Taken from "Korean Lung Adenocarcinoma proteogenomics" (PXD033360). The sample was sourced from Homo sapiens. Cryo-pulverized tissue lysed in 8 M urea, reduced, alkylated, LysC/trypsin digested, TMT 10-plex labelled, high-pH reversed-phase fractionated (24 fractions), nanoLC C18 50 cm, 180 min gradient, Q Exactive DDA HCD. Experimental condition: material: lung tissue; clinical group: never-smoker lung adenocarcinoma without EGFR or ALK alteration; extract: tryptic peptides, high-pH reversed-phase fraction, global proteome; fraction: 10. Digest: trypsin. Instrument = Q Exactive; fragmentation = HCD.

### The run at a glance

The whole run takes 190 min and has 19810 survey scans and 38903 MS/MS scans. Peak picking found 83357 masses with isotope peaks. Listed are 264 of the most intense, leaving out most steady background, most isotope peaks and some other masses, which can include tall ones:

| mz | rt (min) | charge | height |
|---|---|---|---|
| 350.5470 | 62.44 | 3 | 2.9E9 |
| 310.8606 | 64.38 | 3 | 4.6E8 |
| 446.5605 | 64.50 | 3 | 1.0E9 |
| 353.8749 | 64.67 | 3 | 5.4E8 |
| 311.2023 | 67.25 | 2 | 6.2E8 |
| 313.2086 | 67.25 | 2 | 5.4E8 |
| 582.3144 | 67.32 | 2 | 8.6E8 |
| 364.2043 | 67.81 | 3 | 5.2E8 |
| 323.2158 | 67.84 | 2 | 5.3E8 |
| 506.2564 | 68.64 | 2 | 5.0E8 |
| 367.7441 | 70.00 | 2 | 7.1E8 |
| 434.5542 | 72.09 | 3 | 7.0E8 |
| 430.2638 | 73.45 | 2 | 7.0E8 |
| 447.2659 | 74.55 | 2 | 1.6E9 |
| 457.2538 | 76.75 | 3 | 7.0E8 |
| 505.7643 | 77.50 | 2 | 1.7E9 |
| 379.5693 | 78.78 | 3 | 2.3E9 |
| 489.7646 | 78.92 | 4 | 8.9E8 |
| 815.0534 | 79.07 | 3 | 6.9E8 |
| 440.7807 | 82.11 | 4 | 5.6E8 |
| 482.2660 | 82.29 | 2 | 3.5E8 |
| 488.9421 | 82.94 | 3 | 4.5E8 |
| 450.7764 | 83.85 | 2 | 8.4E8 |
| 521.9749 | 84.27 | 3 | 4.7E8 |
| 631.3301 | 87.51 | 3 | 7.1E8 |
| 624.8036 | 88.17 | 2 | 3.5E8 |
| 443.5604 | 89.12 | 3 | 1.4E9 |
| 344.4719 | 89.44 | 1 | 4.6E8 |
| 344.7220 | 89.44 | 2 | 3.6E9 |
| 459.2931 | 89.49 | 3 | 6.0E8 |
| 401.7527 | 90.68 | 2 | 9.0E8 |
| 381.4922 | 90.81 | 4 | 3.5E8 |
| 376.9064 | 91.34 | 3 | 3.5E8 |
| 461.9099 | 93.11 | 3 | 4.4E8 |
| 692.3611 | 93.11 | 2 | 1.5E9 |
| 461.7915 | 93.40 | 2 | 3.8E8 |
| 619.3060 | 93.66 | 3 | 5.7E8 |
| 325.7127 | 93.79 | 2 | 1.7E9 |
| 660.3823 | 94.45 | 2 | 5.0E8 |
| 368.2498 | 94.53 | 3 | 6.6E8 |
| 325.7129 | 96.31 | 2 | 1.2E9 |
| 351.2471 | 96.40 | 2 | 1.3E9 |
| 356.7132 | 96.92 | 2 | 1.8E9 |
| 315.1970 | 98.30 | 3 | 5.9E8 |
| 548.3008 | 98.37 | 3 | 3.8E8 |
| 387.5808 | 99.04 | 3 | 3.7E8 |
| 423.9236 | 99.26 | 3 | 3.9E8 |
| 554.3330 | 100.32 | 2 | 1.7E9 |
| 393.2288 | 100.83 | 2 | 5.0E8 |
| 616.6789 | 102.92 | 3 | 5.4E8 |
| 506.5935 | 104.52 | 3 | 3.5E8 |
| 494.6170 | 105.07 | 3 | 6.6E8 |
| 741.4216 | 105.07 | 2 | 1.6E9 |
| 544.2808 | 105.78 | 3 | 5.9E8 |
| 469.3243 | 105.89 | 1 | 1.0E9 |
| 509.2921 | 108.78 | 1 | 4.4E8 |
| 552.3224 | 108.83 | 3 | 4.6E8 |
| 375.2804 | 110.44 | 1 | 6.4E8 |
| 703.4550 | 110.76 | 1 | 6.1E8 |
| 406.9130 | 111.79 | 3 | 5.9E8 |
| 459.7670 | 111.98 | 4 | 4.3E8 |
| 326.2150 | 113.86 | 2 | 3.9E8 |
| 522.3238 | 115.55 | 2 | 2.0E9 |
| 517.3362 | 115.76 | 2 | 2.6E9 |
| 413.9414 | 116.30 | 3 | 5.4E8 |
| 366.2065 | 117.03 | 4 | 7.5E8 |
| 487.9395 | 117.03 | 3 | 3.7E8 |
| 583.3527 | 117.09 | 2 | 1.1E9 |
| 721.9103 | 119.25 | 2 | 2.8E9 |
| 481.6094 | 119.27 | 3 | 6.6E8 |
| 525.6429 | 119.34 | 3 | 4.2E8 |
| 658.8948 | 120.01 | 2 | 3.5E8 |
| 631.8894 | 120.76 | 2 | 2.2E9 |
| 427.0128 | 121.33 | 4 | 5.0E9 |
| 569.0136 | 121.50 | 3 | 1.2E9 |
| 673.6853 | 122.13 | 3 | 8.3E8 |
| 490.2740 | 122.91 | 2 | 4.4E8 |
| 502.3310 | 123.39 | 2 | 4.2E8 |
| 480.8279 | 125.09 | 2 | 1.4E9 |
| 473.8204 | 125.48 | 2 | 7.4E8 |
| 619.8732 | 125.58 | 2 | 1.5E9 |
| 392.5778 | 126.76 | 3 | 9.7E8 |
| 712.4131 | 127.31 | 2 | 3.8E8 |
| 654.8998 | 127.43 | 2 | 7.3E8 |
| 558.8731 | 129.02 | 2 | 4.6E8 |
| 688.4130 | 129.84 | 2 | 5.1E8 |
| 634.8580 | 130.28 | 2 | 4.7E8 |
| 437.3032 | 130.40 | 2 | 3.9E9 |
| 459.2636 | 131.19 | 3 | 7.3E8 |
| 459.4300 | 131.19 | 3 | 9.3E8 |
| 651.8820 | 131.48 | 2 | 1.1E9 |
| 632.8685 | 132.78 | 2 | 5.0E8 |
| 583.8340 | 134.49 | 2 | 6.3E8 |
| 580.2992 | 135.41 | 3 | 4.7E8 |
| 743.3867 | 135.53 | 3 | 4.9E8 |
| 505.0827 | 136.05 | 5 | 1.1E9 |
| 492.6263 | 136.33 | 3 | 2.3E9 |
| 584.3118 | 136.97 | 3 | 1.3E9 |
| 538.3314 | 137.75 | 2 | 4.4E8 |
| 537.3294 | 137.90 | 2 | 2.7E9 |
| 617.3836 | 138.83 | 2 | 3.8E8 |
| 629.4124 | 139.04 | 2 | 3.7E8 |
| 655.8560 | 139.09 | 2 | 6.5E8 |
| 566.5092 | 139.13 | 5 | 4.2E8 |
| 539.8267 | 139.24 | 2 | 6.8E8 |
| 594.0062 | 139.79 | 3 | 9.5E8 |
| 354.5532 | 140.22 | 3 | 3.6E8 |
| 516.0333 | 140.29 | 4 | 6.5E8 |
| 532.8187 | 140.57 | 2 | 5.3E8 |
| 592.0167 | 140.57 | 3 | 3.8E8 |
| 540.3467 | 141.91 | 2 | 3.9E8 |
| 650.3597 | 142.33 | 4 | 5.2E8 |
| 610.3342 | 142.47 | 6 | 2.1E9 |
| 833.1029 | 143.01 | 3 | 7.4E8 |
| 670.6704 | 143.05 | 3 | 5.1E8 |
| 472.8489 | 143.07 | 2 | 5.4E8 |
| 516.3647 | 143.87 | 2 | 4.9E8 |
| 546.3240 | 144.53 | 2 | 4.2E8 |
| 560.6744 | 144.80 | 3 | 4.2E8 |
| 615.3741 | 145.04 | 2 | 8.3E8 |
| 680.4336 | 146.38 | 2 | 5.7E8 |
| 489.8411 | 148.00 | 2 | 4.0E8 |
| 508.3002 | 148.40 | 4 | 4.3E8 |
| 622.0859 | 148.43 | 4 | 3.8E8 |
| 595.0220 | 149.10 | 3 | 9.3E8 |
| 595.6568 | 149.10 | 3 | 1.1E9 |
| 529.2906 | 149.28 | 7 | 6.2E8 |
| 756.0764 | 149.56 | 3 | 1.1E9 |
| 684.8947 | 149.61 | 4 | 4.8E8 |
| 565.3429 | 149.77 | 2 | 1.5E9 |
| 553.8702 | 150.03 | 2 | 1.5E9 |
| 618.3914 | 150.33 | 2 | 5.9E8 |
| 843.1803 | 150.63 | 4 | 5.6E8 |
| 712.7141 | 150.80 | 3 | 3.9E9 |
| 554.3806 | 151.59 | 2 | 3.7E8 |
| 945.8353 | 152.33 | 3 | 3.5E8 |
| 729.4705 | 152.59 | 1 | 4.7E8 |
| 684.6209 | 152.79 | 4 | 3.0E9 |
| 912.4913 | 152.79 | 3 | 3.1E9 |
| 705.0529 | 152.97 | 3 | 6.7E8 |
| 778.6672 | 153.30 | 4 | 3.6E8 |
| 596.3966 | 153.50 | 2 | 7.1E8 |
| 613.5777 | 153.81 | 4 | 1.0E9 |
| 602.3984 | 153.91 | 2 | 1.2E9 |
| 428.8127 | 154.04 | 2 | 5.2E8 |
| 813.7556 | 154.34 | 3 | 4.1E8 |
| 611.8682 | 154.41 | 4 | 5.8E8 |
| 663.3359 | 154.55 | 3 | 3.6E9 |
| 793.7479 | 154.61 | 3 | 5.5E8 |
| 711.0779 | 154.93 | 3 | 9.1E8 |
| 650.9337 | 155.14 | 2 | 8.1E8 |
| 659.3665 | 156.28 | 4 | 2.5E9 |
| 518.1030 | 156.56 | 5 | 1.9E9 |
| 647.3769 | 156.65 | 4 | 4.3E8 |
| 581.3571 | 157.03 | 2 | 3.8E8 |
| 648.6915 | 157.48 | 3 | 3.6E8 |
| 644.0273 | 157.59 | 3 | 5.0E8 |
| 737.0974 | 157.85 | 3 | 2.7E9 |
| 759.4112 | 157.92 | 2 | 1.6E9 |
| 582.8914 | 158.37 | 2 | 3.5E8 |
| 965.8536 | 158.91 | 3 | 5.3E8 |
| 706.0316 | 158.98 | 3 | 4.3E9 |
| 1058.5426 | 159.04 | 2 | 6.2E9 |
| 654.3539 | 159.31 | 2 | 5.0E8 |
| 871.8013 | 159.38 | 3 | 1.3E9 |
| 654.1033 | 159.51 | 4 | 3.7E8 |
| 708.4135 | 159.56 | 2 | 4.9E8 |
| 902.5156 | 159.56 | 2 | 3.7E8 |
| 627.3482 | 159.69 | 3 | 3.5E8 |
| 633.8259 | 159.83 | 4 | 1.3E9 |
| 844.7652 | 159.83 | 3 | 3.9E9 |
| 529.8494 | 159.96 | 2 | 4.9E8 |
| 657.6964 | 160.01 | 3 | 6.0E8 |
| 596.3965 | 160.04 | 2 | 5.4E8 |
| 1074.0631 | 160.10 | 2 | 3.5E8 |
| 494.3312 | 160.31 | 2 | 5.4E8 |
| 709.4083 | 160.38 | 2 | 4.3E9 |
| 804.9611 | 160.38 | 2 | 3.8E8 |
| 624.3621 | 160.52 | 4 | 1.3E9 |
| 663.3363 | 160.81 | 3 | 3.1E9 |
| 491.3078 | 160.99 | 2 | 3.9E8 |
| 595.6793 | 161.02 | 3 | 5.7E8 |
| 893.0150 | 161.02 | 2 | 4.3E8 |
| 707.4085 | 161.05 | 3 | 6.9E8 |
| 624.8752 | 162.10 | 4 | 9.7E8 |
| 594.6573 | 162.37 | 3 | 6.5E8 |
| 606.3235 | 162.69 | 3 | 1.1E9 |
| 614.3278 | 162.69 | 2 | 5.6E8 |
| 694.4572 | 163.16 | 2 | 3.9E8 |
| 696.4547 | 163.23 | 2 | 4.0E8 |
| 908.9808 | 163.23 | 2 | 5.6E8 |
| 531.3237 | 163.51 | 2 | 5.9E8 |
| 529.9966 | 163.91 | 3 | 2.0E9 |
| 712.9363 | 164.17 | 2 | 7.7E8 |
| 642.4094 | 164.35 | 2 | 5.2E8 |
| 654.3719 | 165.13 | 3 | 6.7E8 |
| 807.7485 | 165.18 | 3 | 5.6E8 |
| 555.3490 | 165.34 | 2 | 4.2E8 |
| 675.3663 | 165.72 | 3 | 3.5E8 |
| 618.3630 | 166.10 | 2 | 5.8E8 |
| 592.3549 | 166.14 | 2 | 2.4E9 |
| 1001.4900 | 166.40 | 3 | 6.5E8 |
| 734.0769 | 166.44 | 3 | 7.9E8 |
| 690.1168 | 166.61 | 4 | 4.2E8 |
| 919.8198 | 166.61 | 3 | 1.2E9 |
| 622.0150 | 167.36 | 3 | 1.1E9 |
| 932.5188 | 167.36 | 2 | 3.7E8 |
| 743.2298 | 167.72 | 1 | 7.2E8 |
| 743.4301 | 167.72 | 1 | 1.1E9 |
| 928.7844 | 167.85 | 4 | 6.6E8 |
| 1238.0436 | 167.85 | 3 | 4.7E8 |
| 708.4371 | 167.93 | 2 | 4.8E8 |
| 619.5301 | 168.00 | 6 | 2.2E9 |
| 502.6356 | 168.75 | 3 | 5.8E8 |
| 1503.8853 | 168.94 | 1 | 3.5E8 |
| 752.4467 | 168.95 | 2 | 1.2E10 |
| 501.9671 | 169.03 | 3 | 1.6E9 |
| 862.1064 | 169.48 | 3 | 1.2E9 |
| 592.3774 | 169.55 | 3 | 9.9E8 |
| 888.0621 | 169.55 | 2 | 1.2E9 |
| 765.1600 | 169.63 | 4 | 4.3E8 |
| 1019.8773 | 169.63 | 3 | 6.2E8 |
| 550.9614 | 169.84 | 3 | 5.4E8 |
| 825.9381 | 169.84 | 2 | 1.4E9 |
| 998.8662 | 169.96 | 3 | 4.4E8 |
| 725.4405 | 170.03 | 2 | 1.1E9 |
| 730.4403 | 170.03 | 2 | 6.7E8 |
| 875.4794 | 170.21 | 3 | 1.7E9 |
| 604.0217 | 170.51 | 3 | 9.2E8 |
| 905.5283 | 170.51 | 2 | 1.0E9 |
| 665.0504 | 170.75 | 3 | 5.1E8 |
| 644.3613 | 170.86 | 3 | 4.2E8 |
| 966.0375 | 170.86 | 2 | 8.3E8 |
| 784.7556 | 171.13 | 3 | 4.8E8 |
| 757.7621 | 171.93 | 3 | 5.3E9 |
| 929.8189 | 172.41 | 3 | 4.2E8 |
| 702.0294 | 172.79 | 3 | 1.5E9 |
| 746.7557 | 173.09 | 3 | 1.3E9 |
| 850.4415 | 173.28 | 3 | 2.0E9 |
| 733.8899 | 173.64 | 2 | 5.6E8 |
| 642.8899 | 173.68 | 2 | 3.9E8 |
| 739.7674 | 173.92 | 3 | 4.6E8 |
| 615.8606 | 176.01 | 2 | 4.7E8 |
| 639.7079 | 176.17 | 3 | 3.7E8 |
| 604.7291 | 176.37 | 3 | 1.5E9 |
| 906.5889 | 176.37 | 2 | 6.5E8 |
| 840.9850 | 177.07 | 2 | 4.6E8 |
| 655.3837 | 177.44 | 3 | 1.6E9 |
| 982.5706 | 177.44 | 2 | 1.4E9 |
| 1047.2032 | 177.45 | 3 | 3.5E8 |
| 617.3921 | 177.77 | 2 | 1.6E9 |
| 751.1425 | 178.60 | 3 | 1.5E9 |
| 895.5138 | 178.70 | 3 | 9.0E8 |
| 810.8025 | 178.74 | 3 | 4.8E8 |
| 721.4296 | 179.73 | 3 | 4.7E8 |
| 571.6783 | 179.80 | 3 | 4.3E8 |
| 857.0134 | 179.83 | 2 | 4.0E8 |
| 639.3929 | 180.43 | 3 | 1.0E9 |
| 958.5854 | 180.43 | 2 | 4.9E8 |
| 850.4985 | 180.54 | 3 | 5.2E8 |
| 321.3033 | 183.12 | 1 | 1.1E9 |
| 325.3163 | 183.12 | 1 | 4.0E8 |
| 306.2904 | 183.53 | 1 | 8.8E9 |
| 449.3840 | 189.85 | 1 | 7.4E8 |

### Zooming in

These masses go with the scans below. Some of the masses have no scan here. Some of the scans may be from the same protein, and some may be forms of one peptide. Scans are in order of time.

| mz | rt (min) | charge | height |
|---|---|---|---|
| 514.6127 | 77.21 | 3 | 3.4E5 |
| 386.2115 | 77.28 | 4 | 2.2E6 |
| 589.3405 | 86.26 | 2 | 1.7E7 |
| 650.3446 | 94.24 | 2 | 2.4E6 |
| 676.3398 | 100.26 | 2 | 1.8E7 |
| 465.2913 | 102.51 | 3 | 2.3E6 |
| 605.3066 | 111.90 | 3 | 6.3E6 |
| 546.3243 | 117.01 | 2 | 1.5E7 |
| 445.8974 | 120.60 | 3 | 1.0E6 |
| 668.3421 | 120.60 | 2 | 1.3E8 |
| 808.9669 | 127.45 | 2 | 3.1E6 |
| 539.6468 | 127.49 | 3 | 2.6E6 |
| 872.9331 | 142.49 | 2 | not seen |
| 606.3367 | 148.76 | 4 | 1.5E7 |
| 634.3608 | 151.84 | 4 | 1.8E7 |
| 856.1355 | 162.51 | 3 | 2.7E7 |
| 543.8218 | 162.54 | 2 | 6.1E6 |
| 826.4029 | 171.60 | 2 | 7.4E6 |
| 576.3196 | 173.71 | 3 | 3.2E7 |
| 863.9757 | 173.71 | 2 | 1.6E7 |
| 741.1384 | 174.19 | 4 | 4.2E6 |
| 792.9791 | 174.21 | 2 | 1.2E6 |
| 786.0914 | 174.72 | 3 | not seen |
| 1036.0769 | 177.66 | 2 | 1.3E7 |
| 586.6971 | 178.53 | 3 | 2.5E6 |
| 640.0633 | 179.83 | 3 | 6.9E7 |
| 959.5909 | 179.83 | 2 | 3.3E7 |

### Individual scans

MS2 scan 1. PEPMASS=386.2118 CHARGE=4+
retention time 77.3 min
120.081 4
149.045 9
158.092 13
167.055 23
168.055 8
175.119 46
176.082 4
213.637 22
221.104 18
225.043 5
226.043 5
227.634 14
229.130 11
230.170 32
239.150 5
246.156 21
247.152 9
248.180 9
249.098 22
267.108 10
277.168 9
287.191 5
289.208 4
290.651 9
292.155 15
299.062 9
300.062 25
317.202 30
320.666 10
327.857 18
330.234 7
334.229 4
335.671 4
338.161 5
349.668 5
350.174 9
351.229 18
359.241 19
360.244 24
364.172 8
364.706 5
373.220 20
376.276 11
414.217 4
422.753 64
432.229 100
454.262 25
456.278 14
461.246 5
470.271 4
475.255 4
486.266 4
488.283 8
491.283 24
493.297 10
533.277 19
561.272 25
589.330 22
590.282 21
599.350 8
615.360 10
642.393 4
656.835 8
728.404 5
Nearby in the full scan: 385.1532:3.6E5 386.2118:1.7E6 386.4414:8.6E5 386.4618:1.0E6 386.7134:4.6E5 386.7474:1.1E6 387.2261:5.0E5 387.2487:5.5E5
Candidates, best first:
#1 [+229.1629]-SDEHVRTELAR [very strong]
Protein: Rho-related GTP-binding protein RhoB (RHOB, P62745)
Fragment annotation: 158.092 is y1-NH3 | 175.119 is y1 | 229.130 is y2-NH3 | 230.170 is tag ion | 246.156 is y2 | 249.098 is internal EH-H2O | 267.108 is internal EH | 289.208 is a1 | 317.202 is b1 | 327.857 is y8^3 | 349.668 is b4^2 | 359.241 is y3 | 364.706 is y6-NH3^2 | 373.220 is y6^2 | 414.217 is b2-H2O | 422.753 is y7^2 | 432.229 is b2 | 470.271 is y4-H2O | 486.266 is internal VRTE | 488.283 is y4 | 491.283 is y8^2 | 533.277 is a3 | 561.272 is b3 | 589.330 is y5 | 728.404 is y6-NH3

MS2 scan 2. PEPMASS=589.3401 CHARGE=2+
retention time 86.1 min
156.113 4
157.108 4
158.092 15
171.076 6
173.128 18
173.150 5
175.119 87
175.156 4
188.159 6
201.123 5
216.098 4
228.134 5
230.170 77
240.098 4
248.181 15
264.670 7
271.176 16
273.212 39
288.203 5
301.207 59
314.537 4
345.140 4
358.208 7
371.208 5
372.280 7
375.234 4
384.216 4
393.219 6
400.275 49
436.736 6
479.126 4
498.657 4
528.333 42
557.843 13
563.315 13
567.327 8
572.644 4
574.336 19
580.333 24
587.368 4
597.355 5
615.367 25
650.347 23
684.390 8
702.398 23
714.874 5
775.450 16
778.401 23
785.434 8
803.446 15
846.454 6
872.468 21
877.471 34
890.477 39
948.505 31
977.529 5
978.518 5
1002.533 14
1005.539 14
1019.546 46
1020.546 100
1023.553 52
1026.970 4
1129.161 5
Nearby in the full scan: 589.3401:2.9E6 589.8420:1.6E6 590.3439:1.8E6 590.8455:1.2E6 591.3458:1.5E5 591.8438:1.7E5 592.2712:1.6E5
Candidates, best first:
#1 [+229.1629]-AVQSSTSIR [very strong]
Protein: Cullin-4A (CUL4A, Q13619)
Fragment annotation: 157.108 is y1-H2O | 158.092 is y1-NH3 | 173.128 is internal SI-CO | 175.119 is y1 | 201.123 is internal SI | 216.098 is internal QS | 228.134 is internal VQ | 230.170 is tag ion | 271.176 is y2-NH3 | 273.212 is a1 | 288.203 is y2 | 301.207 is b1 | 358.208 is y3-NH3 | 372.280 is a2 | 375.234 is y3 | 400.275 is b2 | 528.333 is b3 | 563.315 is y5 | 580.333 is p-H2O^2 | 587.368 is a4 | 597.355 is b4-H2O | 615.367 is b4 | 650.347 is y6 | 684.390 is b5-H2O | 702.398 is b5 | 775.450 is a6 | 778.401 is y7 | 785.434 is b6-H2O | 803.446 is b6 | 872.468 is b7-H2O | 877.471 is y8 | 890.477 is b7

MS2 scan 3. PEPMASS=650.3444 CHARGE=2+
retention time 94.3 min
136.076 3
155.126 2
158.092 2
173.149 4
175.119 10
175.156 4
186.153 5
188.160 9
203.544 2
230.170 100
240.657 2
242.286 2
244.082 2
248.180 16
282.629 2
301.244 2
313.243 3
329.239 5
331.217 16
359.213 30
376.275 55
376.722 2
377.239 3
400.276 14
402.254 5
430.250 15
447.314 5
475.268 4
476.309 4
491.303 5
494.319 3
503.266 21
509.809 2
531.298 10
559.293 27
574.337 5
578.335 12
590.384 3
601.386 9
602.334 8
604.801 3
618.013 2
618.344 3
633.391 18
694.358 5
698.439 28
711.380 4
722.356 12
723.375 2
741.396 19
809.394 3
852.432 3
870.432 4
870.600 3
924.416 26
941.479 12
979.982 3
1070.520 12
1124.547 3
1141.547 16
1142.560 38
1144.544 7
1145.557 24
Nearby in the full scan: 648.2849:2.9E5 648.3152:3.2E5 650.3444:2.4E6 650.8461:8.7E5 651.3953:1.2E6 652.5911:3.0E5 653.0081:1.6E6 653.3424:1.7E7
Candidates, best first:
#1 [+229.1629]-EAEYSDK[+229.1629] [very strong]
Protein: Ephrin type-B receptor 4 (EPHB4, P54760)
Fragment annotation: 136.076 is imm Y | 230.170 is tag ion | 331.217 is a1 | 359.213 is b1 | 376.275 is y1 | 402.254 is a2 | 430.250 is b2 | 491.303 is y2 | 531.298 is a3 | 559.293 is b3 | 578.335 is y3 | 694.358 is a4 | 722.356 is b4 | 741.396 is y4 | 809.394 is b5 | 852.432 is y5-H2O | 924.416 is b6 | 941.479 is y6

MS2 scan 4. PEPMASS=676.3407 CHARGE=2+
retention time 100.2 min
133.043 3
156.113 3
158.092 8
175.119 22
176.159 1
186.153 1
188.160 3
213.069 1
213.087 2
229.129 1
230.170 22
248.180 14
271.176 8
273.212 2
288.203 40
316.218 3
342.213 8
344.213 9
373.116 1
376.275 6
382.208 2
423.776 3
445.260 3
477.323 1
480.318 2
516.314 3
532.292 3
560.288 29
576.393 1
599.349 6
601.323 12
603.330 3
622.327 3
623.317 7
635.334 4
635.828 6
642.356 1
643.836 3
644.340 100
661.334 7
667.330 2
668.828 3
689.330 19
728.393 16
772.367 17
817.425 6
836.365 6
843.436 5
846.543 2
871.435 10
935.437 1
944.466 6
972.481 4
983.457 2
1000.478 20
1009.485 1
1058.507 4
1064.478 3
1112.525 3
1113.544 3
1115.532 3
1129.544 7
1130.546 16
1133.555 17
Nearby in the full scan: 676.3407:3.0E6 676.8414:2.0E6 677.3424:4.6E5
Candidates, best first:
#1 [+229.1629]-NTDEM[+15.9949]VELR [very strong]
Protein: Heterogeneous nuclear ribonucleoprotein K (HNRNPK, P61978)
Fragment annotation: 158.092 is y1-NH3 | 175.119 is y1 | 230.170 is tag ion | 271.176 is y2-NH3 | 288.203 is y2 | 316.218 is a1 | 344.213 is b1 | 445.260 is b2 | 516.314 is y4 | 532.292 is a3 | 560.288 is b3 | 599.349 is y5-CH4SO | 644.340 is p-CH4SO^2 | 661.334 is a4 | 667.330 is p-H2O^2 | 689.330 is b4 | 728.393 is y6-CH4SO | 772.367 is b5-CH4SO | 836.365 is b5 | 871.435 is b6-CH4SO | 935.437 is b6 | 944.466 is y8-CH4SO | 1000.478 is b7-CH4SO | 1064.478 is b7

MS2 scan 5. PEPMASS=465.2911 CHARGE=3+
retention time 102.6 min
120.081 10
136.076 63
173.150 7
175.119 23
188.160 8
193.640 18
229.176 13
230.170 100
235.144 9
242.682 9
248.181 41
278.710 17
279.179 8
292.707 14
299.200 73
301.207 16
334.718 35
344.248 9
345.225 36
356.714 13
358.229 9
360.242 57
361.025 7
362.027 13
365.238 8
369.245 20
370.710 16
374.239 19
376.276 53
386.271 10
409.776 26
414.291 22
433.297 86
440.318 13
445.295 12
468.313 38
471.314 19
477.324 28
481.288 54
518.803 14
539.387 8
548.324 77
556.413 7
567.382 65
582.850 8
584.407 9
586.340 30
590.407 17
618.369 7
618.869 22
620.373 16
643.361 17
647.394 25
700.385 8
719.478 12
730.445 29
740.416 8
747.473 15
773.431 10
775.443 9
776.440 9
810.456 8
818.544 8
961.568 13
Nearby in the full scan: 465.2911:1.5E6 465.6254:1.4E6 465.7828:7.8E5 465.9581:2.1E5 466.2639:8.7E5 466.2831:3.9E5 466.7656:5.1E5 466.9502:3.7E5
Candidates, best first:
#1 [+229.1629]-RVVYVDGK[+229.1629] [very strong]
Protein: Fas apoptotic inhibitory molecule 1 (FAIM, Q9NVQ4)
Fragment annotation: 136.076 is imm Y | 193.640 is b1^2 | 230.170 is tag ion | 292.707 is b3^2 | 365.238 is b4-H2O^2 | 374.239 is b4^2 | 376.276 is y1 | 386.271 is b1 | 433.297 is y2 | 468.313 is b2-NH3 | 481.288 is b6^2 | 548.324 is y3 | 556.413 is a3 | 567.382 is b3-NH3 | 584.407 is b3 | 647.394 is y4 | 719.478 is a4 | 730.445 is b4-NH3 | 747.473 is b4 | 810.456 is y5 | 961.568 is b6

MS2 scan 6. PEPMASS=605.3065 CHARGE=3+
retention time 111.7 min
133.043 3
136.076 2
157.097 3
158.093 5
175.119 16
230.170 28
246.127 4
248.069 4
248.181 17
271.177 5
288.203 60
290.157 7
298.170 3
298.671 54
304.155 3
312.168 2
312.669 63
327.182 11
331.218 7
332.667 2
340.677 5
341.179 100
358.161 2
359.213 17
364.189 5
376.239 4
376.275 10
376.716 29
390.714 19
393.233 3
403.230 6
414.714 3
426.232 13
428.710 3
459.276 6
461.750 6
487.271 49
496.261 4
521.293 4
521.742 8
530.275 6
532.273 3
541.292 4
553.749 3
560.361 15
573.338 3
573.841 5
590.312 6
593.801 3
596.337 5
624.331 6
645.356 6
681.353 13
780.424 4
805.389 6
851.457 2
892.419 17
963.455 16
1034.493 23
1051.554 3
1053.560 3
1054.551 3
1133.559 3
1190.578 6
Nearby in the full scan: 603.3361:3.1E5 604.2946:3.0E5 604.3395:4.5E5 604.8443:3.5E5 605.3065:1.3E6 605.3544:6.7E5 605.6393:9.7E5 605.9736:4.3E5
Candidates, best first:
#1 [+229.1629]-EQHGVAASC[+57.0215]LEDLR [very strong]
Protein: DNA fragmentation factor subunit alpha (DFFA, O00273)
Fragment annotation: 133.043 is imm C(cam) | 157.097 is internal GV | 158.093 is y1-NH3 | 175.119 is y1 | 230.170 is tag ion | 248.069 is internal SC[+57.0215] | 271.177 is y2-NH3 | 288.203 is y2 | 304.155 is b3-NH3^2 | 312.669 is b3^2 | 331.218 is a1 | 332.667 is b4-NH3^2 | 341.179 is b4^2 | 358.161 is internal LED | 359.213 is b1 | 390.714 is b5^2 | 403.230 is y3 | 426.232 is b6^2 | 459.276 is a2 | 461.750 is b7^2 | 487.271 is b2 | 496.261 is b8-H2O^2 | 532.273 is y4 | 596.337 is a3 | 624.331 is b3 | 645.356 is y5 | 681.353 is b4 | 780.424 is b5 | 805.389 is y6 | 851.457 is b6 | 892.419 is y7 | 963.455 is y8 | 1034.493 is y9 | 1133.559 is y10 | 1190.578 is y11

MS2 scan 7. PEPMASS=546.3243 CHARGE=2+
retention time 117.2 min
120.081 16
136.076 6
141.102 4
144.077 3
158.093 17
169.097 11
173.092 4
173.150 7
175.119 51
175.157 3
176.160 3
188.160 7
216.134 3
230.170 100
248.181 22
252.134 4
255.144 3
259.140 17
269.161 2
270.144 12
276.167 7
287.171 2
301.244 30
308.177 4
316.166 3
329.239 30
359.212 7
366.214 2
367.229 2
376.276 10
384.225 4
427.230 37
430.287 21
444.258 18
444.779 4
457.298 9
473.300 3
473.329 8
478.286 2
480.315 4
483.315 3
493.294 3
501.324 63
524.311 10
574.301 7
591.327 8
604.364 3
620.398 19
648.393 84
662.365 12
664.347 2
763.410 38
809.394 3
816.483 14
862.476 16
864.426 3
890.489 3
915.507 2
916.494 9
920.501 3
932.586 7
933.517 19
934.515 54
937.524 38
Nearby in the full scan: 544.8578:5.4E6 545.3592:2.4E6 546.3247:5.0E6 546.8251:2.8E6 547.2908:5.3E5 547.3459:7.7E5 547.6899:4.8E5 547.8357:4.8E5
Candidates, best first:
#1 [+229.1629]-VTAFPATR [very strong]
Protein: ER membrane protein complex subunit 1 (EMC1, Q8N766)
Fragment annotation: 120.081 is imm F | 141.102 is internal PA-CO | 158.093 is y1-NH3 | 169.097 is internal PA | 173.092 is internal TA | 175.119 is y1 | 230.170 is tag ion | 252.134 is internal PAT-H2O | 259.140 is y2-NH3 | 270.144 is internal PAT | 276.167 is y2 | 301.244 is a1 | 316.166 is internal AFP | 329.239 is b1 | 427.230 is y4-NH3 | 430.287 is b2 | 444.258 is y4 | 473.329 is a3 | 483.315 is b3-H2O | 501.324 is b3 | 574.301 is y5-NH3 | 591.327 is y5 | 620.398 is a4 | 648.393 is b4 | 662.365 is y6 | 763.410 is y7 | 816.483 is b6

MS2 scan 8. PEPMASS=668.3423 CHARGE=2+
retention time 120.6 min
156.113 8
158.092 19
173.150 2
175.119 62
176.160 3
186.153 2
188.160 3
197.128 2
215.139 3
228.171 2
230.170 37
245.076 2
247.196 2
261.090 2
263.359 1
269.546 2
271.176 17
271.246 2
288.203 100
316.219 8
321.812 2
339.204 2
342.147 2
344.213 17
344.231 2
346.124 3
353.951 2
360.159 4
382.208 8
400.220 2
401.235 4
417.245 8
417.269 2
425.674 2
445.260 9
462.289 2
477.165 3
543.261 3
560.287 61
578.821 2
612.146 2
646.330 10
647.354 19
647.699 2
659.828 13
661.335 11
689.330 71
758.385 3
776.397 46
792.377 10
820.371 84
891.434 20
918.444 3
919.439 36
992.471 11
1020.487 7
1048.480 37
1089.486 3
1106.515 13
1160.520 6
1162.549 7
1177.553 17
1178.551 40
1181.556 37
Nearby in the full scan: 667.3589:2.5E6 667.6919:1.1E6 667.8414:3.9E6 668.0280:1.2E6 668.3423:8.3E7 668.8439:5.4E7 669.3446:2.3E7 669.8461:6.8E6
Against scan 4, this peptide measures about 16.00 Da lighter. The peaks in common include that scan's b1, b2, b3, b4, y1 and y2. Moved by the same mass: scan 4's b5 to 820.371, b6 to 919.439, b7 to 1048.480.
Candidates, best first:
#1 [+229.1629]-NTDEMVELR [very strong]
Protein: Heterogeneous nuclear ribonucleoprotein K (HNRNPK, P61978)
Fragment annotation: 158.092 is y1-NH3 | 175.119 is y1 | 230.170 is tag ion | 245.076 is internal DE | 261.090 is internal EM | 271.176 is y2-NH3 | 288.203 is y2 | 316.219 is a1 | 342.147 is internal EMV-H2O | 344.213 is b1 | 346.124 is internal TDE | 360.159 is internal EMV | 400.220 is y3-NH3 | 417.245 is y3 | 417.269 is a2 | 445.260 is b2 | 477.165 is internal TDEM | 543.261 is b3-NH3 | 560.287 is b3 | 647.354 is y5 | 659.828 is p-NH3^2 | 661.335 is a4 | 689.330 is b4 | 758.385 is y6-H2O | 776.397 is y6 | 792.377 is a5 | 820.371 is b5 | 919.439 is b6 | 992.471 is y8 | 1020.487 is a7 | 1048.480 is b7

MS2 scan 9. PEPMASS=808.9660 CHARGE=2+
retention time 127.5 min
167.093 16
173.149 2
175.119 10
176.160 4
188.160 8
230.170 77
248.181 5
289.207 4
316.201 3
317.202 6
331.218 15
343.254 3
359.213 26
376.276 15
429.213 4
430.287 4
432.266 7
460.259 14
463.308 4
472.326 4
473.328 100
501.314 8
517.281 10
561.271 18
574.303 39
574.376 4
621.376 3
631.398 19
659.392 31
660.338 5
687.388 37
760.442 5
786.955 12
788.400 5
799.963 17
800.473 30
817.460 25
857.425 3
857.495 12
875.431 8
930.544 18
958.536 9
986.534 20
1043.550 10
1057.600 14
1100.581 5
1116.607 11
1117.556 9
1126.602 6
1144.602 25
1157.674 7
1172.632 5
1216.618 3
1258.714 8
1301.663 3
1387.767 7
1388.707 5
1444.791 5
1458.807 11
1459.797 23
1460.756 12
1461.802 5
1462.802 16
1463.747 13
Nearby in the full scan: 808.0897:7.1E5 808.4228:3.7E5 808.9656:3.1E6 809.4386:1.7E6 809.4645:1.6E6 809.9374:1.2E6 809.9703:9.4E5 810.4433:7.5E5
Candidates, best first:
#1 [+229.1629]-ETGGILGEGTPK[+229.1629] [very strong]
Protein: Chloride channel CLIC-like protein 1 (CLCC1, Q96S66)
Fragment annotation: 230.170 is tag ion | 331.218 is a1 | 359.213 is b1 | 376.276 is y1 | 432.266 is a2 | 460.259 is b2 | 473.328 is y2 | 517.281 is b3 | 574.303 is b4 | 574.376 is y3 | 631.398 is y4 | 659.392 is a5 | 687.388 is b5 | 760.442 is y5 | 799.963 is p-H2O^2 | 800.473 is b6 | 817.460 is y6 | 857.495 is b7 | 930.544 is y7 | 986.534 is b8 | 1043.550 is b9 | 1116.607 is a10 | 1126.602 is b10-H2O | 1144.602 is b10 | 1157.674 is y10 | 1258.714 is y11
Likely co-fragmented peptide: [+229.1629]-SEDVQSIEVQVR, charge 2, m/z 809.44; its peaks: 175.119 is y1 | 501.314 is y4 | 561.271 is b3 | 660.338 is b4 | 788.400 is b5 | 875.431 is b6 | 958.536 is y8 | 1057.600 is y9 | 1117.556 is b8 | 1172.632 is y10 | 1216.618 is b9 | 1301.663 is y11

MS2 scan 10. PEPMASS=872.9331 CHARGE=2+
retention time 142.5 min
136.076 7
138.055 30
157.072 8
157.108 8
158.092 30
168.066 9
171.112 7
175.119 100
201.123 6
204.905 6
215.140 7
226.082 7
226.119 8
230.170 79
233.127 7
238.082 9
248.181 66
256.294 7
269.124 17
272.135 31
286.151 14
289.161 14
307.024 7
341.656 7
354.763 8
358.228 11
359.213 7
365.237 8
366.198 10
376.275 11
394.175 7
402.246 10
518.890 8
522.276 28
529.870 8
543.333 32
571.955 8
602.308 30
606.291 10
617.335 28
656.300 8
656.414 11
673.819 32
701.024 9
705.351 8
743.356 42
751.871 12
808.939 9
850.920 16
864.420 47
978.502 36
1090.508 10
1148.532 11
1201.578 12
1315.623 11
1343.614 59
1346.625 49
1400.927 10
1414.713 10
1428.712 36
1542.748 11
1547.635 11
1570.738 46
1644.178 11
Candidates, best first: no reliable match

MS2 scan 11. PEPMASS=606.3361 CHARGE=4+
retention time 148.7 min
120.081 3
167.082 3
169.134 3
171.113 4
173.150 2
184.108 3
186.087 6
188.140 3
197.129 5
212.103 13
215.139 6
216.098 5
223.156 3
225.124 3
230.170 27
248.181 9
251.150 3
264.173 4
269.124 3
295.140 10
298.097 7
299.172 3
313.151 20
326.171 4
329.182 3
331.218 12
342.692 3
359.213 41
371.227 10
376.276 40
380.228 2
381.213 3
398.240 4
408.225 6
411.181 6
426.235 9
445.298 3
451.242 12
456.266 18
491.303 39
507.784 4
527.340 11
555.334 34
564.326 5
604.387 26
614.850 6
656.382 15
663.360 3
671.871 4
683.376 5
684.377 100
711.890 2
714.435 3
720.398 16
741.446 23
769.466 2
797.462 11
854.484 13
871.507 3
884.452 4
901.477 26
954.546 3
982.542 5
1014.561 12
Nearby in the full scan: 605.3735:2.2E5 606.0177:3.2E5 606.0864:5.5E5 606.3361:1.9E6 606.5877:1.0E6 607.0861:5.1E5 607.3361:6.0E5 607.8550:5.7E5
Candidates, best first:
#1 [+229.1629]-EPVELGQPNTLIC[+57.0215]HIDK[+229.1629] isolated at M+1 [very strong]
Protein: HLA class II histocompatibility antigen, DP alpha 1 chain (HLA-DPA1, P20036)
Fragment annotation: 169.134 is internal PV-CO | 171.113 is internal LG | 184.108 is internal PN-CO | 186.087 is internal GQ | 197.129 is internal PV | 212.103 is internal PN | 215.139 is internal TL | 216.098 is internal NT | 223.156 is internal HI-CO | 230.170 is tag ion | 251.150 is internal HI | 295.140 is internal PNT-H2O | 298.097 is internal C[+57.0215]H | 299.172 is internal LGQ | 313.151 is internal PNT | 326.171 is internal PVE | 329.182 is internal NTL | 331.218 is a1 | 359.213 is b1 | 371.227 is y4^2 | 376.276 is y1 | 411.181 is internal IC[+57.0215]H | 426.235 is internal PNTL | 451.242 is y5^2 | 456.266 is b2 | 491.303 is y2 | 507.784 is y6^2 | 527.340 is a3 | 555.334 is b3 | 564.326 is y7^2 | 604.387 is y3 | 614.850 is y8^2 | 656.382 is a4 | 663.360 is y9-NH3^2 | 671.871 is y9^2 | 684.377 is b4 | 711.890 is y10-NH3^2 | 720.398 is y10^2 | 741.446 is y4 | 769.466 is a5 | 797.462 is b5 | 854.484 is b6 | 884.452 is y5-NH3 | 901.477 is y5 | 954.546 is a7 | 982.542 is b7 | 1014.561 is y6

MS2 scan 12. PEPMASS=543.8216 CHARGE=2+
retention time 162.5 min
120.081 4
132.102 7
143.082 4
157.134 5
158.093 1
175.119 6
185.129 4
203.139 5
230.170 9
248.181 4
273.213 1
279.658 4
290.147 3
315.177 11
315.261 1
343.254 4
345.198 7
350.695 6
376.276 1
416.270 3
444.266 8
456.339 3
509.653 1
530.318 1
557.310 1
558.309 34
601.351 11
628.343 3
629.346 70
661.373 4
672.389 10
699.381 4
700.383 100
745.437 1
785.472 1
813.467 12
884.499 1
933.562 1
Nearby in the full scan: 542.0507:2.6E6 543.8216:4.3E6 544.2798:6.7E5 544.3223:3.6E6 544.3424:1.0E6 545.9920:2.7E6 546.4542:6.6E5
Candidates, best first:
#1 [+229.1629]-DVNAAIAAI [very strong]
Protein: Tubulin alpha-4A chain (TUBA4A, P68366)
Fragment annotation: 132.102 is y1 | 143.082 is internal AA | 185.129 is y2-H2O | 203.139 is y2 | 230.170 is tag ion | 345.198 is b1 | 416.270 is a2 | 444.266 is b2 | 530.318 is a3 | 558.309 is b3 | 601.351 is a4 | 629.346 is b4 | 672.389 is a5 | 700.383 is b5 | 785.472 is a6 | 813.467 is b6 | 884.499 is b7

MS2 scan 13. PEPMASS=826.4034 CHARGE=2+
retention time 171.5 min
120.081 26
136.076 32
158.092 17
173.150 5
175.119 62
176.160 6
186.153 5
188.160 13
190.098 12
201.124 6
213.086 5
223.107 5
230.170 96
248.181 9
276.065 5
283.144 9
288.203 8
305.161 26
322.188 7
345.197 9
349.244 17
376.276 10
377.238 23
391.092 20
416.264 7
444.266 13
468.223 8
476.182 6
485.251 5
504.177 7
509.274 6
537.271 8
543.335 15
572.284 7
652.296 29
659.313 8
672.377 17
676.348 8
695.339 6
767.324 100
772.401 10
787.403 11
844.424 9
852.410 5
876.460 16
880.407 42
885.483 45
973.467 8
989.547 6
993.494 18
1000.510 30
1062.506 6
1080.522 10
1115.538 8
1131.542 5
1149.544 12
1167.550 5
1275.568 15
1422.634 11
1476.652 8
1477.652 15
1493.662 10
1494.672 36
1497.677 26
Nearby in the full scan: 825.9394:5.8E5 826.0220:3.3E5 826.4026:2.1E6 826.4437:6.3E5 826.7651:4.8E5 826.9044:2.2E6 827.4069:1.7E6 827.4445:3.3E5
Candidates, best first:
#1 [+229.1629]-FC[+57.0215]DDILSSYFR [very strong]
Protein: Metaxin-3 (MTX3, Q5HYI7)
Fragment annotation: 120.081 is imm F | 136.076 is imm Y | 158.092 is y1-NH3 | 175.119 is y1 | 201.124 is internal LS | 230.170 is tag ion | 276.065 is internal C[+57.0215]D | 305.161 is y2-NH3 | 322.188 is y2 | 349.244 is a1 | 377.238 is b1 | 391.092 is internal C[+57.0215]DD | 468.223 is y3-NH3 | 485.251 is y3 | 504.177 is internal C[+57.0215]DDI | 509.274 is a2 | 537.271 is b2 | 572.284 is y4 | 652.296 is b3 | 659.313 is y5 | 767.324 is b4 | 772.401 is y6 | 852.410 is a5 | 880.407 is b5 | 885.483 is y7 | 993.494 is b6 | 1000.510 is y8 | 1062.506 is b7-H2O | 1080.522 is b7 | 1115.538 is y9 | 1149.544 is b8-H2O | 1167.550 is b8 | 1275.568 is y10

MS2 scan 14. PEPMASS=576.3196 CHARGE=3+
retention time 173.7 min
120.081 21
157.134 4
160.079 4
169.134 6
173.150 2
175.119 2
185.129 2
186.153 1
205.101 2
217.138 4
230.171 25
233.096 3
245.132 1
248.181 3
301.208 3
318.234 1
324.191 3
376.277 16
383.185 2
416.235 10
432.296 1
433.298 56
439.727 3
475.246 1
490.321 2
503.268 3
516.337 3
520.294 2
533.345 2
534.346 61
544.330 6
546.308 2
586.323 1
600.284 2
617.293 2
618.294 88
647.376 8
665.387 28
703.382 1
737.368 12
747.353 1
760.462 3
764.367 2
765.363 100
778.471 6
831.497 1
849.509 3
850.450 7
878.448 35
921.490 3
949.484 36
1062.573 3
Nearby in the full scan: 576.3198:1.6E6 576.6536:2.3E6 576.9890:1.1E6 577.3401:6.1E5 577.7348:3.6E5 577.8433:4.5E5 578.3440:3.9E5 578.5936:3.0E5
Candidates, best first:
#1 [+229.1629]-ADSDFLALMTGK[+229.1629] [very strong]
Protein: Sterol carrier protein 2 (SCP2, P22307)
Fragment annotation: 120.081 is imm F | 157.134 is internal LA-CO | 185.129 is internal LA | 205.101 is internal MT-CO | 217.138 is internal LM-CO | 230.171 is tag ion | 233.096 is internal MT | 245.132 is internal LM | 301.208 is b1 | 324.191 is y4-H2O^2 | 376.277 is y1 | 416.235 is b2 | 433.298 is y2 | 503.268 is b3 | 516.337 is y3-H2O | 534.346 is y3 | 600.284 is b4-H2O | 618.294 is b4 | 647.376 is y4-H2O | 665.387 is y4 | 737.368 is a5 | 747.353 is b5-H2O | 760.462 is y5-H2O | 765.363 is b5 | 778.471 is y5 | 831.497 is y6-H2O | 849.509 is y6 | 850.450 is a6 | 878.448 is b6 | 921.490 is a7 | 949.484 is b7 | 1062.573 is b8

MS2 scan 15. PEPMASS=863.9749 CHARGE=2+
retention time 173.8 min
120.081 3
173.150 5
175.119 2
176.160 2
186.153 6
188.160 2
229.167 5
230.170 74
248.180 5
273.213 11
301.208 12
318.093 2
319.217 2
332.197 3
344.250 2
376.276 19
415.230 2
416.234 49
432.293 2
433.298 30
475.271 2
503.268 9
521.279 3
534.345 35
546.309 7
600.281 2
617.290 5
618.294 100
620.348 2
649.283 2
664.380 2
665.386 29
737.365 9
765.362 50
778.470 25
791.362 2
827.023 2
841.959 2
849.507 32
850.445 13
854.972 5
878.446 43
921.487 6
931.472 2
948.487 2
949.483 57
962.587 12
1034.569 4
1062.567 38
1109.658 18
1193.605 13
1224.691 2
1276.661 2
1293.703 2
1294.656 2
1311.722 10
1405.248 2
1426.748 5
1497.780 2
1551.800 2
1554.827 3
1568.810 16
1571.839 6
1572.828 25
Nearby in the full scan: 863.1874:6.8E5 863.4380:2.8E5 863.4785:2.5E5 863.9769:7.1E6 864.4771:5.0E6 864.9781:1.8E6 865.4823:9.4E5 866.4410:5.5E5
Same neutral mass as scan 14, in a different charge state and at about the same time. The peaks in common include that scan's b7, b8, y1, y2, y3, y4, y5 and y6.
Candidates, best first:
#1 [+229.1629]-ADSDFLALMTGK[+229.1629] [very strong]
Protein: Sterol carrier protein 2 (SCP2, P22307)
Fragment annotation: 120.081 is imm F | 230.170 is tag ion | 273.213 is a1 | 301.208 is b1 | 318.093 is internal DSD | 332.197 is internal FLA | 376.276 is y1 | 416.234 is b2 | 433.298 is y2 | 475.271 is a3 | 503.268 is b3 | 534.345 is y3 | 600.281 is b4-H2O | 618.294 is b4 | 665.386 is y4 | 737.365 is a5 | 765.362 is b5 | 778.470 is y5 | 849.507 is y6 | 854.972 is p-H2O^2 | 878.446 is b6 | 921.487 is a7 | 931.472 is b7-H2O | 949.483 is b7 | 962.587 is y7 | 1034.569 is a8 | 1062.567 is b8 | 1109.658 is y8 | 1193.605 is b9 | 1224.691 is y9 | 1293.703 is y10-H2O | 1294.656 is b10 | 1311.722 is y10 | 1426.748 is y11

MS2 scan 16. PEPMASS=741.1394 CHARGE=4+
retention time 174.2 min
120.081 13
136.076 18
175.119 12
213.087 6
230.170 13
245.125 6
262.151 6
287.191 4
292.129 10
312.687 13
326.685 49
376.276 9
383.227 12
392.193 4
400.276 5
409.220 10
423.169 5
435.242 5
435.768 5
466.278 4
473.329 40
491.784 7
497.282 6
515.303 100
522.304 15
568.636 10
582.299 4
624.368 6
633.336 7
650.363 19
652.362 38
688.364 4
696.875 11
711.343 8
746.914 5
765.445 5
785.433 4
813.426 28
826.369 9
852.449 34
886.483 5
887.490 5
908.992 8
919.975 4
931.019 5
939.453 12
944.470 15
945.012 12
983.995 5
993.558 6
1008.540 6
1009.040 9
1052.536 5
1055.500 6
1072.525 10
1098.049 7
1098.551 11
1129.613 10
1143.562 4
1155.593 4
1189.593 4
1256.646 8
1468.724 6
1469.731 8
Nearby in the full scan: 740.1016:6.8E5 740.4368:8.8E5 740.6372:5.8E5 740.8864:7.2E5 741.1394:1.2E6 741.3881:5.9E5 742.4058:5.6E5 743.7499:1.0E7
Candidates, best first:
#1 [+229.1629]-GLDHLLDENRVPDLAQMYQLFSR isolated at M+2 [very strong]
Protein: Cullin-4A (CUL4A, Q13619)
Fragment annotation: 120.081 is imm F | 136.076 is imm Y | 175.119 is y1 | 213.087 is internal PD | 230.170 is tag ion | 245.125 is y2-NH3 | 262.151 is y2 | 287.191 is b1 | 292.129 is internal YQ | 326.685 is b4^2 | 383.227 is b5^2 | 392.193 is y3-NH3 | 400.276 is b2 | 409.220 is y3 | 423.169 is internal QMY | 497.282 is b7^2 | 515.303 is b3 | 522.304 is y4 | 568.636 is b13^3 | 624.368 is a4 | 633.336 is y5-NH3 | 650.363 is y5 | 652.362 is b4 | 688.364 is b10-NH3^2 | 696.875 is b10^2 | 765.445 is b5 | 813.426 is y6 | 852.449 is b13^2 | 908.992 is b14^2 | 944.470 is y7 | 983.995 is y16^2 | 993.558 is b7 | 1008.540 is b16^2 | 1009.040 is b16^2 M+1 | 1055.500 is y8-NH3 | 1072.525 is y8 | 1098.049 is y18^2 | 1098.551 is y18^2 M+1 | 1143.562 is y9 | 1155.593 is b18^2 | 1256.646 is y10 | 1468.724 is y12 | 1469.731 is y12 M+1

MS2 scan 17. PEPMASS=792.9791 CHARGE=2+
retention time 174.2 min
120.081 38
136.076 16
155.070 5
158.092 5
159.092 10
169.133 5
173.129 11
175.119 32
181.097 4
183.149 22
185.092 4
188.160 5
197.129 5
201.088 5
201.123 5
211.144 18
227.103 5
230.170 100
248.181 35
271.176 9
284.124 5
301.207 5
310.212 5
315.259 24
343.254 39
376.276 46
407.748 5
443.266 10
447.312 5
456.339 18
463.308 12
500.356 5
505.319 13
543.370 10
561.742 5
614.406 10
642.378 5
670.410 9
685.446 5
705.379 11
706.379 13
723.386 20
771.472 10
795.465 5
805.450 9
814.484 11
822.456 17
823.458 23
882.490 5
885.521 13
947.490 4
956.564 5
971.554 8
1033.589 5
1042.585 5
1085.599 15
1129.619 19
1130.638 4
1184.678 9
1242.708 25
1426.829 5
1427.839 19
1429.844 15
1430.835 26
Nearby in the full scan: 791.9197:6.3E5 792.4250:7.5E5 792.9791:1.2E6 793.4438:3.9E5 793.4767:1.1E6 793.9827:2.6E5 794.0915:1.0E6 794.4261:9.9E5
Candidates, best first:
#1 [+229.1629]-LLSAAEAAEVILR [very strong]
Protein: T-complex protein 1 subunit beta (CCT2, P78371)
Fragment annotation: 158.092 is y1-NH3 | 175.119 is y1 | 230.170 is tag ion | 271.176 is y2-NH3 | 315.259 is a1 | 343.254 is b1 | 456.339 is b2 | 500.356 is y4 | 543.370 is b3 | 614.406 is b4 | 685.446 is b5 | 771.472 is y7 | 814.484 is b6 | 885.521 is b7 | 956.564 is b8 | 971.554 is y9 | 1042.585 is y10 | 1085.599 is b9 | 1129.619 is y11 | 1184.678 is b10 | 1242.708 is y12

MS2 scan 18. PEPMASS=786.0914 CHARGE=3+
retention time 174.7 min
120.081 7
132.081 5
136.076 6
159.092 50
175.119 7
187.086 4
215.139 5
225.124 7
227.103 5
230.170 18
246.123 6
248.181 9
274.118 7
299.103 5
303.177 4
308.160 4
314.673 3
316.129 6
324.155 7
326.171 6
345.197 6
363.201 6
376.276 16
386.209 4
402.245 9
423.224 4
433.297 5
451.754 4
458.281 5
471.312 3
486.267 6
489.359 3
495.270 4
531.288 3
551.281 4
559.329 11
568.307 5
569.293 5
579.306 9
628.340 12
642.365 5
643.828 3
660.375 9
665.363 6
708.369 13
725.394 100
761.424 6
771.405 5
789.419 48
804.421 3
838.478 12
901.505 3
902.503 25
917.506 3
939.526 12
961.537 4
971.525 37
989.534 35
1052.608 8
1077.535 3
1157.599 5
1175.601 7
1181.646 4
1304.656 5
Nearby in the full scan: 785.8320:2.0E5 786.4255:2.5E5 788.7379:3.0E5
Candidates, best first:
#1 [+229.1629]-DLTTELSWELTIPPEVQR [very strong]
Protein: ER membrane protein complex subunit 1 (EMC1, Q8N766)
Fragment annotation: 159.092 is imm W | 175.119 is y1 | 215.139 is internal LT | 227.103 is internal PE | 230.170 is tag ion | 246.123 is internal SW-CO | 274.118 is internal SW | 303.177 is y2 | 308.160 is internal PEV-H2O | 314.673 is y5^2 | 316.129 is internal WE | 324.155 is internal PPE | 326.171 is internal PEV | 345.197 is b1 | 363.201 is y6^2 | 402.245 is y3 | 423.224 is internal PPEV | 458.281 is b2 | 531.288 is y4 | 551.281 is internal PPEVQ | 559.329 is b3 | 628.340 is y5 | 642.365 is b4-H2O | 660.375 is b4 | 708.369 is y6-NH3 | 725.394 is y6 | 761.424 is a5 | 771.405 is b5-H2O | 789.419 is b5 | 838.478 is y7 | 902.503 is b6 | 939.526 is y8 | 961.537 is a7 | 971.525 is b7-H2O | 989.534 is b7 | 1052.608 is y9 | 1157.599 is b8-H2O | 1181.646 is y10 | 1304.656 is b9

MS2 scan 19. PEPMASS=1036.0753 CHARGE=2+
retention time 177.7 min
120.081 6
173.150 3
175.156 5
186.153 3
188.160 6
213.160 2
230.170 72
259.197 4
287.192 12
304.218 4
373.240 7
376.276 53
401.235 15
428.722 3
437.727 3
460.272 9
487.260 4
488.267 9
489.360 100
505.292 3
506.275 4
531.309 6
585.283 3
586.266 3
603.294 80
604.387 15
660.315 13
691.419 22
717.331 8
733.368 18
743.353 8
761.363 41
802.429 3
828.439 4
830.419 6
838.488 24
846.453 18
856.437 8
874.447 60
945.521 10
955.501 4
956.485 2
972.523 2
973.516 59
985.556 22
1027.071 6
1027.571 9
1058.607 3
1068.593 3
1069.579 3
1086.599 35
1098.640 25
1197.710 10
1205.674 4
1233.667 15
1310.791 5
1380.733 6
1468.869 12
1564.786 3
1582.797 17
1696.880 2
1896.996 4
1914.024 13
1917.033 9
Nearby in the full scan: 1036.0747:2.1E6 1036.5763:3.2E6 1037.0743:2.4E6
Candidates, best first:
#1 [+229.1629]-GNSDGTLVLFFSDLK[+229.1629] [very strong]
Protein: 2'-5'-oligoadenylate synthase 2 (OAS2, P29728)
Fragment annotation: 120.081 is imm F | 213.160 is internal LV | 230.170 is tag ion | 259.197 is a1 | 287.192 is b1 | 373.240 is a2 | 376.276 is y1 | 401.235 is b2 | 460.272 is a3 | 488.267 is b3 | 489.360 is y2 | 585.283 is b4-H2O | 586.266 is b4-NH3 | 603.294 is b4 | 604.387 is y3 | 660.315 is b5 | 691.419 is y4 | 733.368 is a6 | 743.353 is b6-H2O | 761.363 is b6 | 838.488 is y5 | 846.453 is a7 | 856.437 is b7-H2O | 874.447 is b7 | 945.521 is a8 | 955.501 is b8-H2O | 956.485 is b8-NH3 | 973.516 is b8 | 985.556 is y6 | 1027.071 is p-H2O^2 | 1027.571 is p-NH3^2 | 1058.607 is a9 | 1068.593 is b9-H2O | 1069.579 is b9-NH3 | 1086.599 is b9 | 1098.640 is y7 | 1197.710 is y8 | 1205.674 is a10 | 1233.667 is b10 | 1310.791 is y9 | 1380.733 is b11 | 1468.869 is y11 | 1564.786 is b13-H2O | 1582.797 is b13

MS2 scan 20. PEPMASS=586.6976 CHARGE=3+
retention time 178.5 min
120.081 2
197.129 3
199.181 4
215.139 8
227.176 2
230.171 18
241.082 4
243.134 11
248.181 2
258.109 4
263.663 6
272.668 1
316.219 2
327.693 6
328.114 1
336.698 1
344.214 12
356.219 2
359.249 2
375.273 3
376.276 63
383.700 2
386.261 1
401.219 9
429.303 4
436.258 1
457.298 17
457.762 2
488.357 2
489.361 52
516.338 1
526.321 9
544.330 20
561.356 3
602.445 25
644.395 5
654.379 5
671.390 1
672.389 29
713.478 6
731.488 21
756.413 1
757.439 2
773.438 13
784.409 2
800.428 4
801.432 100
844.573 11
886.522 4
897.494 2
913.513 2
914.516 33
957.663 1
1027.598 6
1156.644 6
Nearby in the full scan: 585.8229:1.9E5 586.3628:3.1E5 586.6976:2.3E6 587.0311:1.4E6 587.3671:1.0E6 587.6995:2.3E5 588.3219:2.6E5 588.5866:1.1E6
Candidates, best first:
#1 [+229.1629]-NLSQEIIELLK[+229.1629] [very strong]
Protein: Small subunit processome component 20 homolog (UTP20, O75691)
Fragment annotation: 199.181 is internal II-CO | 215.139 is internal EI-CO | 227.176 is internal II | 230.171 is tag ion | 243.134 is internal EI | 258.109 is internal QE | 316.219 is a1 | 344.214 is b1 | 356.219 is internal EII | 359.249 is y1-NH3 | 376.276 is y1 | 429.303 is a2 | 457.298 is b2 | 489.361 is y2 | 516.338 is a3 | 526.321 is b3-H2O | 544.330 is b3 | 602.445 is y3 | 644.395 is a4 | 654.379 is b4-H2O | 672.389 is b4 | 713.478 is y4-H2O | 731.488 is y4 | 773.438 is a5 | 784.409 is b5-NH3 | 801.432 is b5 | 844.573 is y5 | 886.522 is a6 | 897.494 is b6-NH3 | 914.516 is b6 | 957.663 is y6 | 1027.598 is b7 | 1156.644 is b8

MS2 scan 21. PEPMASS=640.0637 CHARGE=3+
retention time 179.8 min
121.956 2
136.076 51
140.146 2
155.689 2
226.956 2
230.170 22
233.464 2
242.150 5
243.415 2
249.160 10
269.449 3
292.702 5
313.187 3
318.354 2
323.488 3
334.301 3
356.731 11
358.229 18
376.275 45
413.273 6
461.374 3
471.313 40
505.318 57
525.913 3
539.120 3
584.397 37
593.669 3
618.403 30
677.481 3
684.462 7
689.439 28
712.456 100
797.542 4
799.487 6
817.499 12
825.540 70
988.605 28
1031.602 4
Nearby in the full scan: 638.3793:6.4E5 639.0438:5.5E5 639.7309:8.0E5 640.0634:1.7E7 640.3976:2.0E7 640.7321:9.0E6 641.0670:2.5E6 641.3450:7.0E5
Candidates, best first:
#1 [+229.1629]-QLLQLYLQALEK[+229.1629] [very strong]
Protein: DNA fragmentation factor subunit alpha (DFFA, O00273)
Fragment annotation: 136.076 is imm Y | 230.170 is tag ion | 242.150 is internal LQ | 313.187 is internal LQA | 358.229 is b1 | 376.275 is y1 | 471.313 is b2 | 505.318 is y2 | 584.397 is b3 | 618.403 is y3 | 684.462 is a4 | 689.439 is y4 | 712.456 is b4 | 797.542 is a5 | 799.487 is y5-H2O | 817.499 is y5 | 825.540 is b5 | 988.605 is b6

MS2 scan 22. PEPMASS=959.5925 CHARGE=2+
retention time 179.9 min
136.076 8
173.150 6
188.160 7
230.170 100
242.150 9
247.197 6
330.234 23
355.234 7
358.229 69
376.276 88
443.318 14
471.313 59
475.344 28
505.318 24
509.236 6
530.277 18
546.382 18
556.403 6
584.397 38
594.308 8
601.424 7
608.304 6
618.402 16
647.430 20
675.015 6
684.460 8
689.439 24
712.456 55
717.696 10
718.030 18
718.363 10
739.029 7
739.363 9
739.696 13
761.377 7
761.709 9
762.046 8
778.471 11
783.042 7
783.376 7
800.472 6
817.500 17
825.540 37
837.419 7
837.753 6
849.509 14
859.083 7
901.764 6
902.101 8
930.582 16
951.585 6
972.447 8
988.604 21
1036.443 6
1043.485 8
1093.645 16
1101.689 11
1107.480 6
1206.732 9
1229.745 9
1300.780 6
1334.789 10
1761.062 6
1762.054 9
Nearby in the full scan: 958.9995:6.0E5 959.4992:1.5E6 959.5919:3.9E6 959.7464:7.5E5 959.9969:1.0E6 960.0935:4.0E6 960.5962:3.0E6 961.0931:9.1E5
The same neutral mass as scan 21, at another charge and at about the same time. The peaks in common include scan 21's b4, b5, b6, y1, y2, y3, y4 and y5.
Candidates, best first:
#1 [+229.1629]-QLLQLYLQALEK[+229.1629] [very strong]
Protein: DNA fragmentation factor subunit alpha (DFFA, O00273)
Fragment annotation: 136.076 is imm Y | 230.170 is tag ion | 242.150 is internal LQ | 330.234 is a1 | 355.234 is internal LLQ | 358.229 is b1 | 376.276 is y1 | 443.318 is a2 | 471.313 is b2 | 505.318 is y2 | 556.403 is a3 | 584.397 is b3 | 618.402 is y3 | 684.460 is a4 | 689.439 is y4 | 712.456 is b4 | 800.472 is y5-NH3 | 817.500 is y5 | 825.540 is b5 | 930.582 is y6 | 988.604 is b6 | 1093.645 is y7 | 1101.689 is b7 | 1206.732 is y8 | 1229.745 is b8 | 1300.780 is b9 | 1334.789 is y9

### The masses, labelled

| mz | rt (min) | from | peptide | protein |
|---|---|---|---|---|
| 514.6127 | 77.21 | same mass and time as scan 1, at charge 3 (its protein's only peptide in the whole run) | [+229.1629]-SDEHVRTELAR | RHOB (rests on one peptide) |
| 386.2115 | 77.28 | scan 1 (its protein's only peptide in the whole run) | [+229.1629]-SDEHVRTELAR | RHOB (rests on one peptide) |
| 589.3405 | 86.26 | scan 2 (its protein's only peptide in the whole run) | [+229.1629]-AVQSSTSIR | CUL4A (rests on one peptide) |
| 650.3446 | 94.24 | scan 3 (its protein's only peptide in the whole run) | [+229.1629]-EAEYSDK[+229.1629] | EPHB4 (rests on one peptide) |
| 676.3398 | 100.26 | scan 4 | [+229.1629]-NTDEM[+15.9949]VELR | HNRNPK |
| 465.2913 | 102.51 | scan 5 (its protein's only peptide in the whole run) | [+229.1629]-RVVYVDGK[+229.1629] | FAIM (rests on one peptide) |
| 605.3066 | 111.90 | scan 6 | [+229.1629]-EQHGVAASC[+57.0215]LEDLR | DFFA |
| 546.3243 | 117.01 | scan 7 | [+229.1629]-VTAFPATR | EMC1 |
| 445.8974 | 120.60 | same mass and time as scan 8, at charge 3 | [+229.1629]-NTDEMVELR | HNRNPK |
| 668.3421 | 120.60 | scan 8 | [+229.1629]-NTDEMVELR | HNRNPK |
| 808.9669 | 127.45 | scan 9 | [+229.1629]-ETGGILGEGTPK[+229.1629] | CLCC1 |
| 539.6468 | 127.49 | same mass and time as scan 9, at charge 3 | [+229.1629]-ETGGILGEGTPK[+229.1629] | CLCC1 |
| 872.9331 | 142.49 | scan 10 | not assigned | - |
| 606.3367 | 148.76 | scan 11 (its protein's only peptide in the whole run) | [+229.1629]-EPVELGQPNTLIC[+57.0215]HIDK[+229.1629] isolated at M+1 | HLA-DPA1 (rests on one peptide) |
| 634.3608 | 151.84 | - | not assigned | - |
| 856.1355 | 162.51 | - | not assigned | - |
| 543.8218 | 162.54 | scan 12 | [+229.1629]-DVNAAIAAI | TUBA4A |
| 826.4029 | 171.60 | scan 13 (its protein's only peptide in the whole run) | [+229.1629]-FC[+57.0215]DDILSSYFR | MTX3 (rests on one peptide) |
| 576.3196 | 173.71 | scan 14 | [+229.1629]-ADSDFLALMTGK[+229.1629] | SCP2 |
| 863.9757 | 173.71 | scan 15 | [+229.1629]-ADSDFLALMTGK[+229.1629] | SCP2 |
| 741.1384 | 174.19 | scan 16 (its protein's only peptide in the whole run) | [+229.1629]-GLDHLLDENRVPDLAQMYQLFSR isolated at M+2 | CUL4A (rests on one peptide) |
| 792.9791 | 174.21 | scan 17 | [+229.1629]-LLSAAEAAEVILR | CCT2 |
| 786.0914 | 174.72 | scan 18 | [+229.1629]-DLTTELSWELTIPPEVQR | EMC1 |
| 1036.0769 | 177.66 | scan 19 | [+229.1629]-GNSDGTLVLFFSDLK[+229.1629] | OAS2 |
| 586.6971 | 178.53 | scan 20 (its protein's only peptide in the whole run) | [+229.1629]-NLSQEIIELLK[+229.1629] | UTP20 (rests on one peptide) |
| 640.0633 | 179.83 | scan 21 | [+229.1629]-QLLQLYLQALEK[+229.1629] | DFFA |
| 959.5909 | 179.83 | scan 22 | [+229.1629]-QLLQLYLQALEK[+229.1629] | DFFA |

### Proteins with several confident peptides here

- Scans 2 and 16: 2 peptides of Cullin-4A (CUL4A, Q13619). These scans cover residues 72-80 and 306-328 of its 759 residues.
- Scans 6, 21 and 22: 2 peptides of DNA fragmentation factor subunit alpha (DFFA, O00273). These scans cover residues 30-43 and 190-201 of its 331 residues.
- Scans 7 and 18: 2 peptides of ER membrane protein complex subunit 1 (EMC1, Q8N766). These scans cover residues 649-656 and 689-706 of its 993 residues.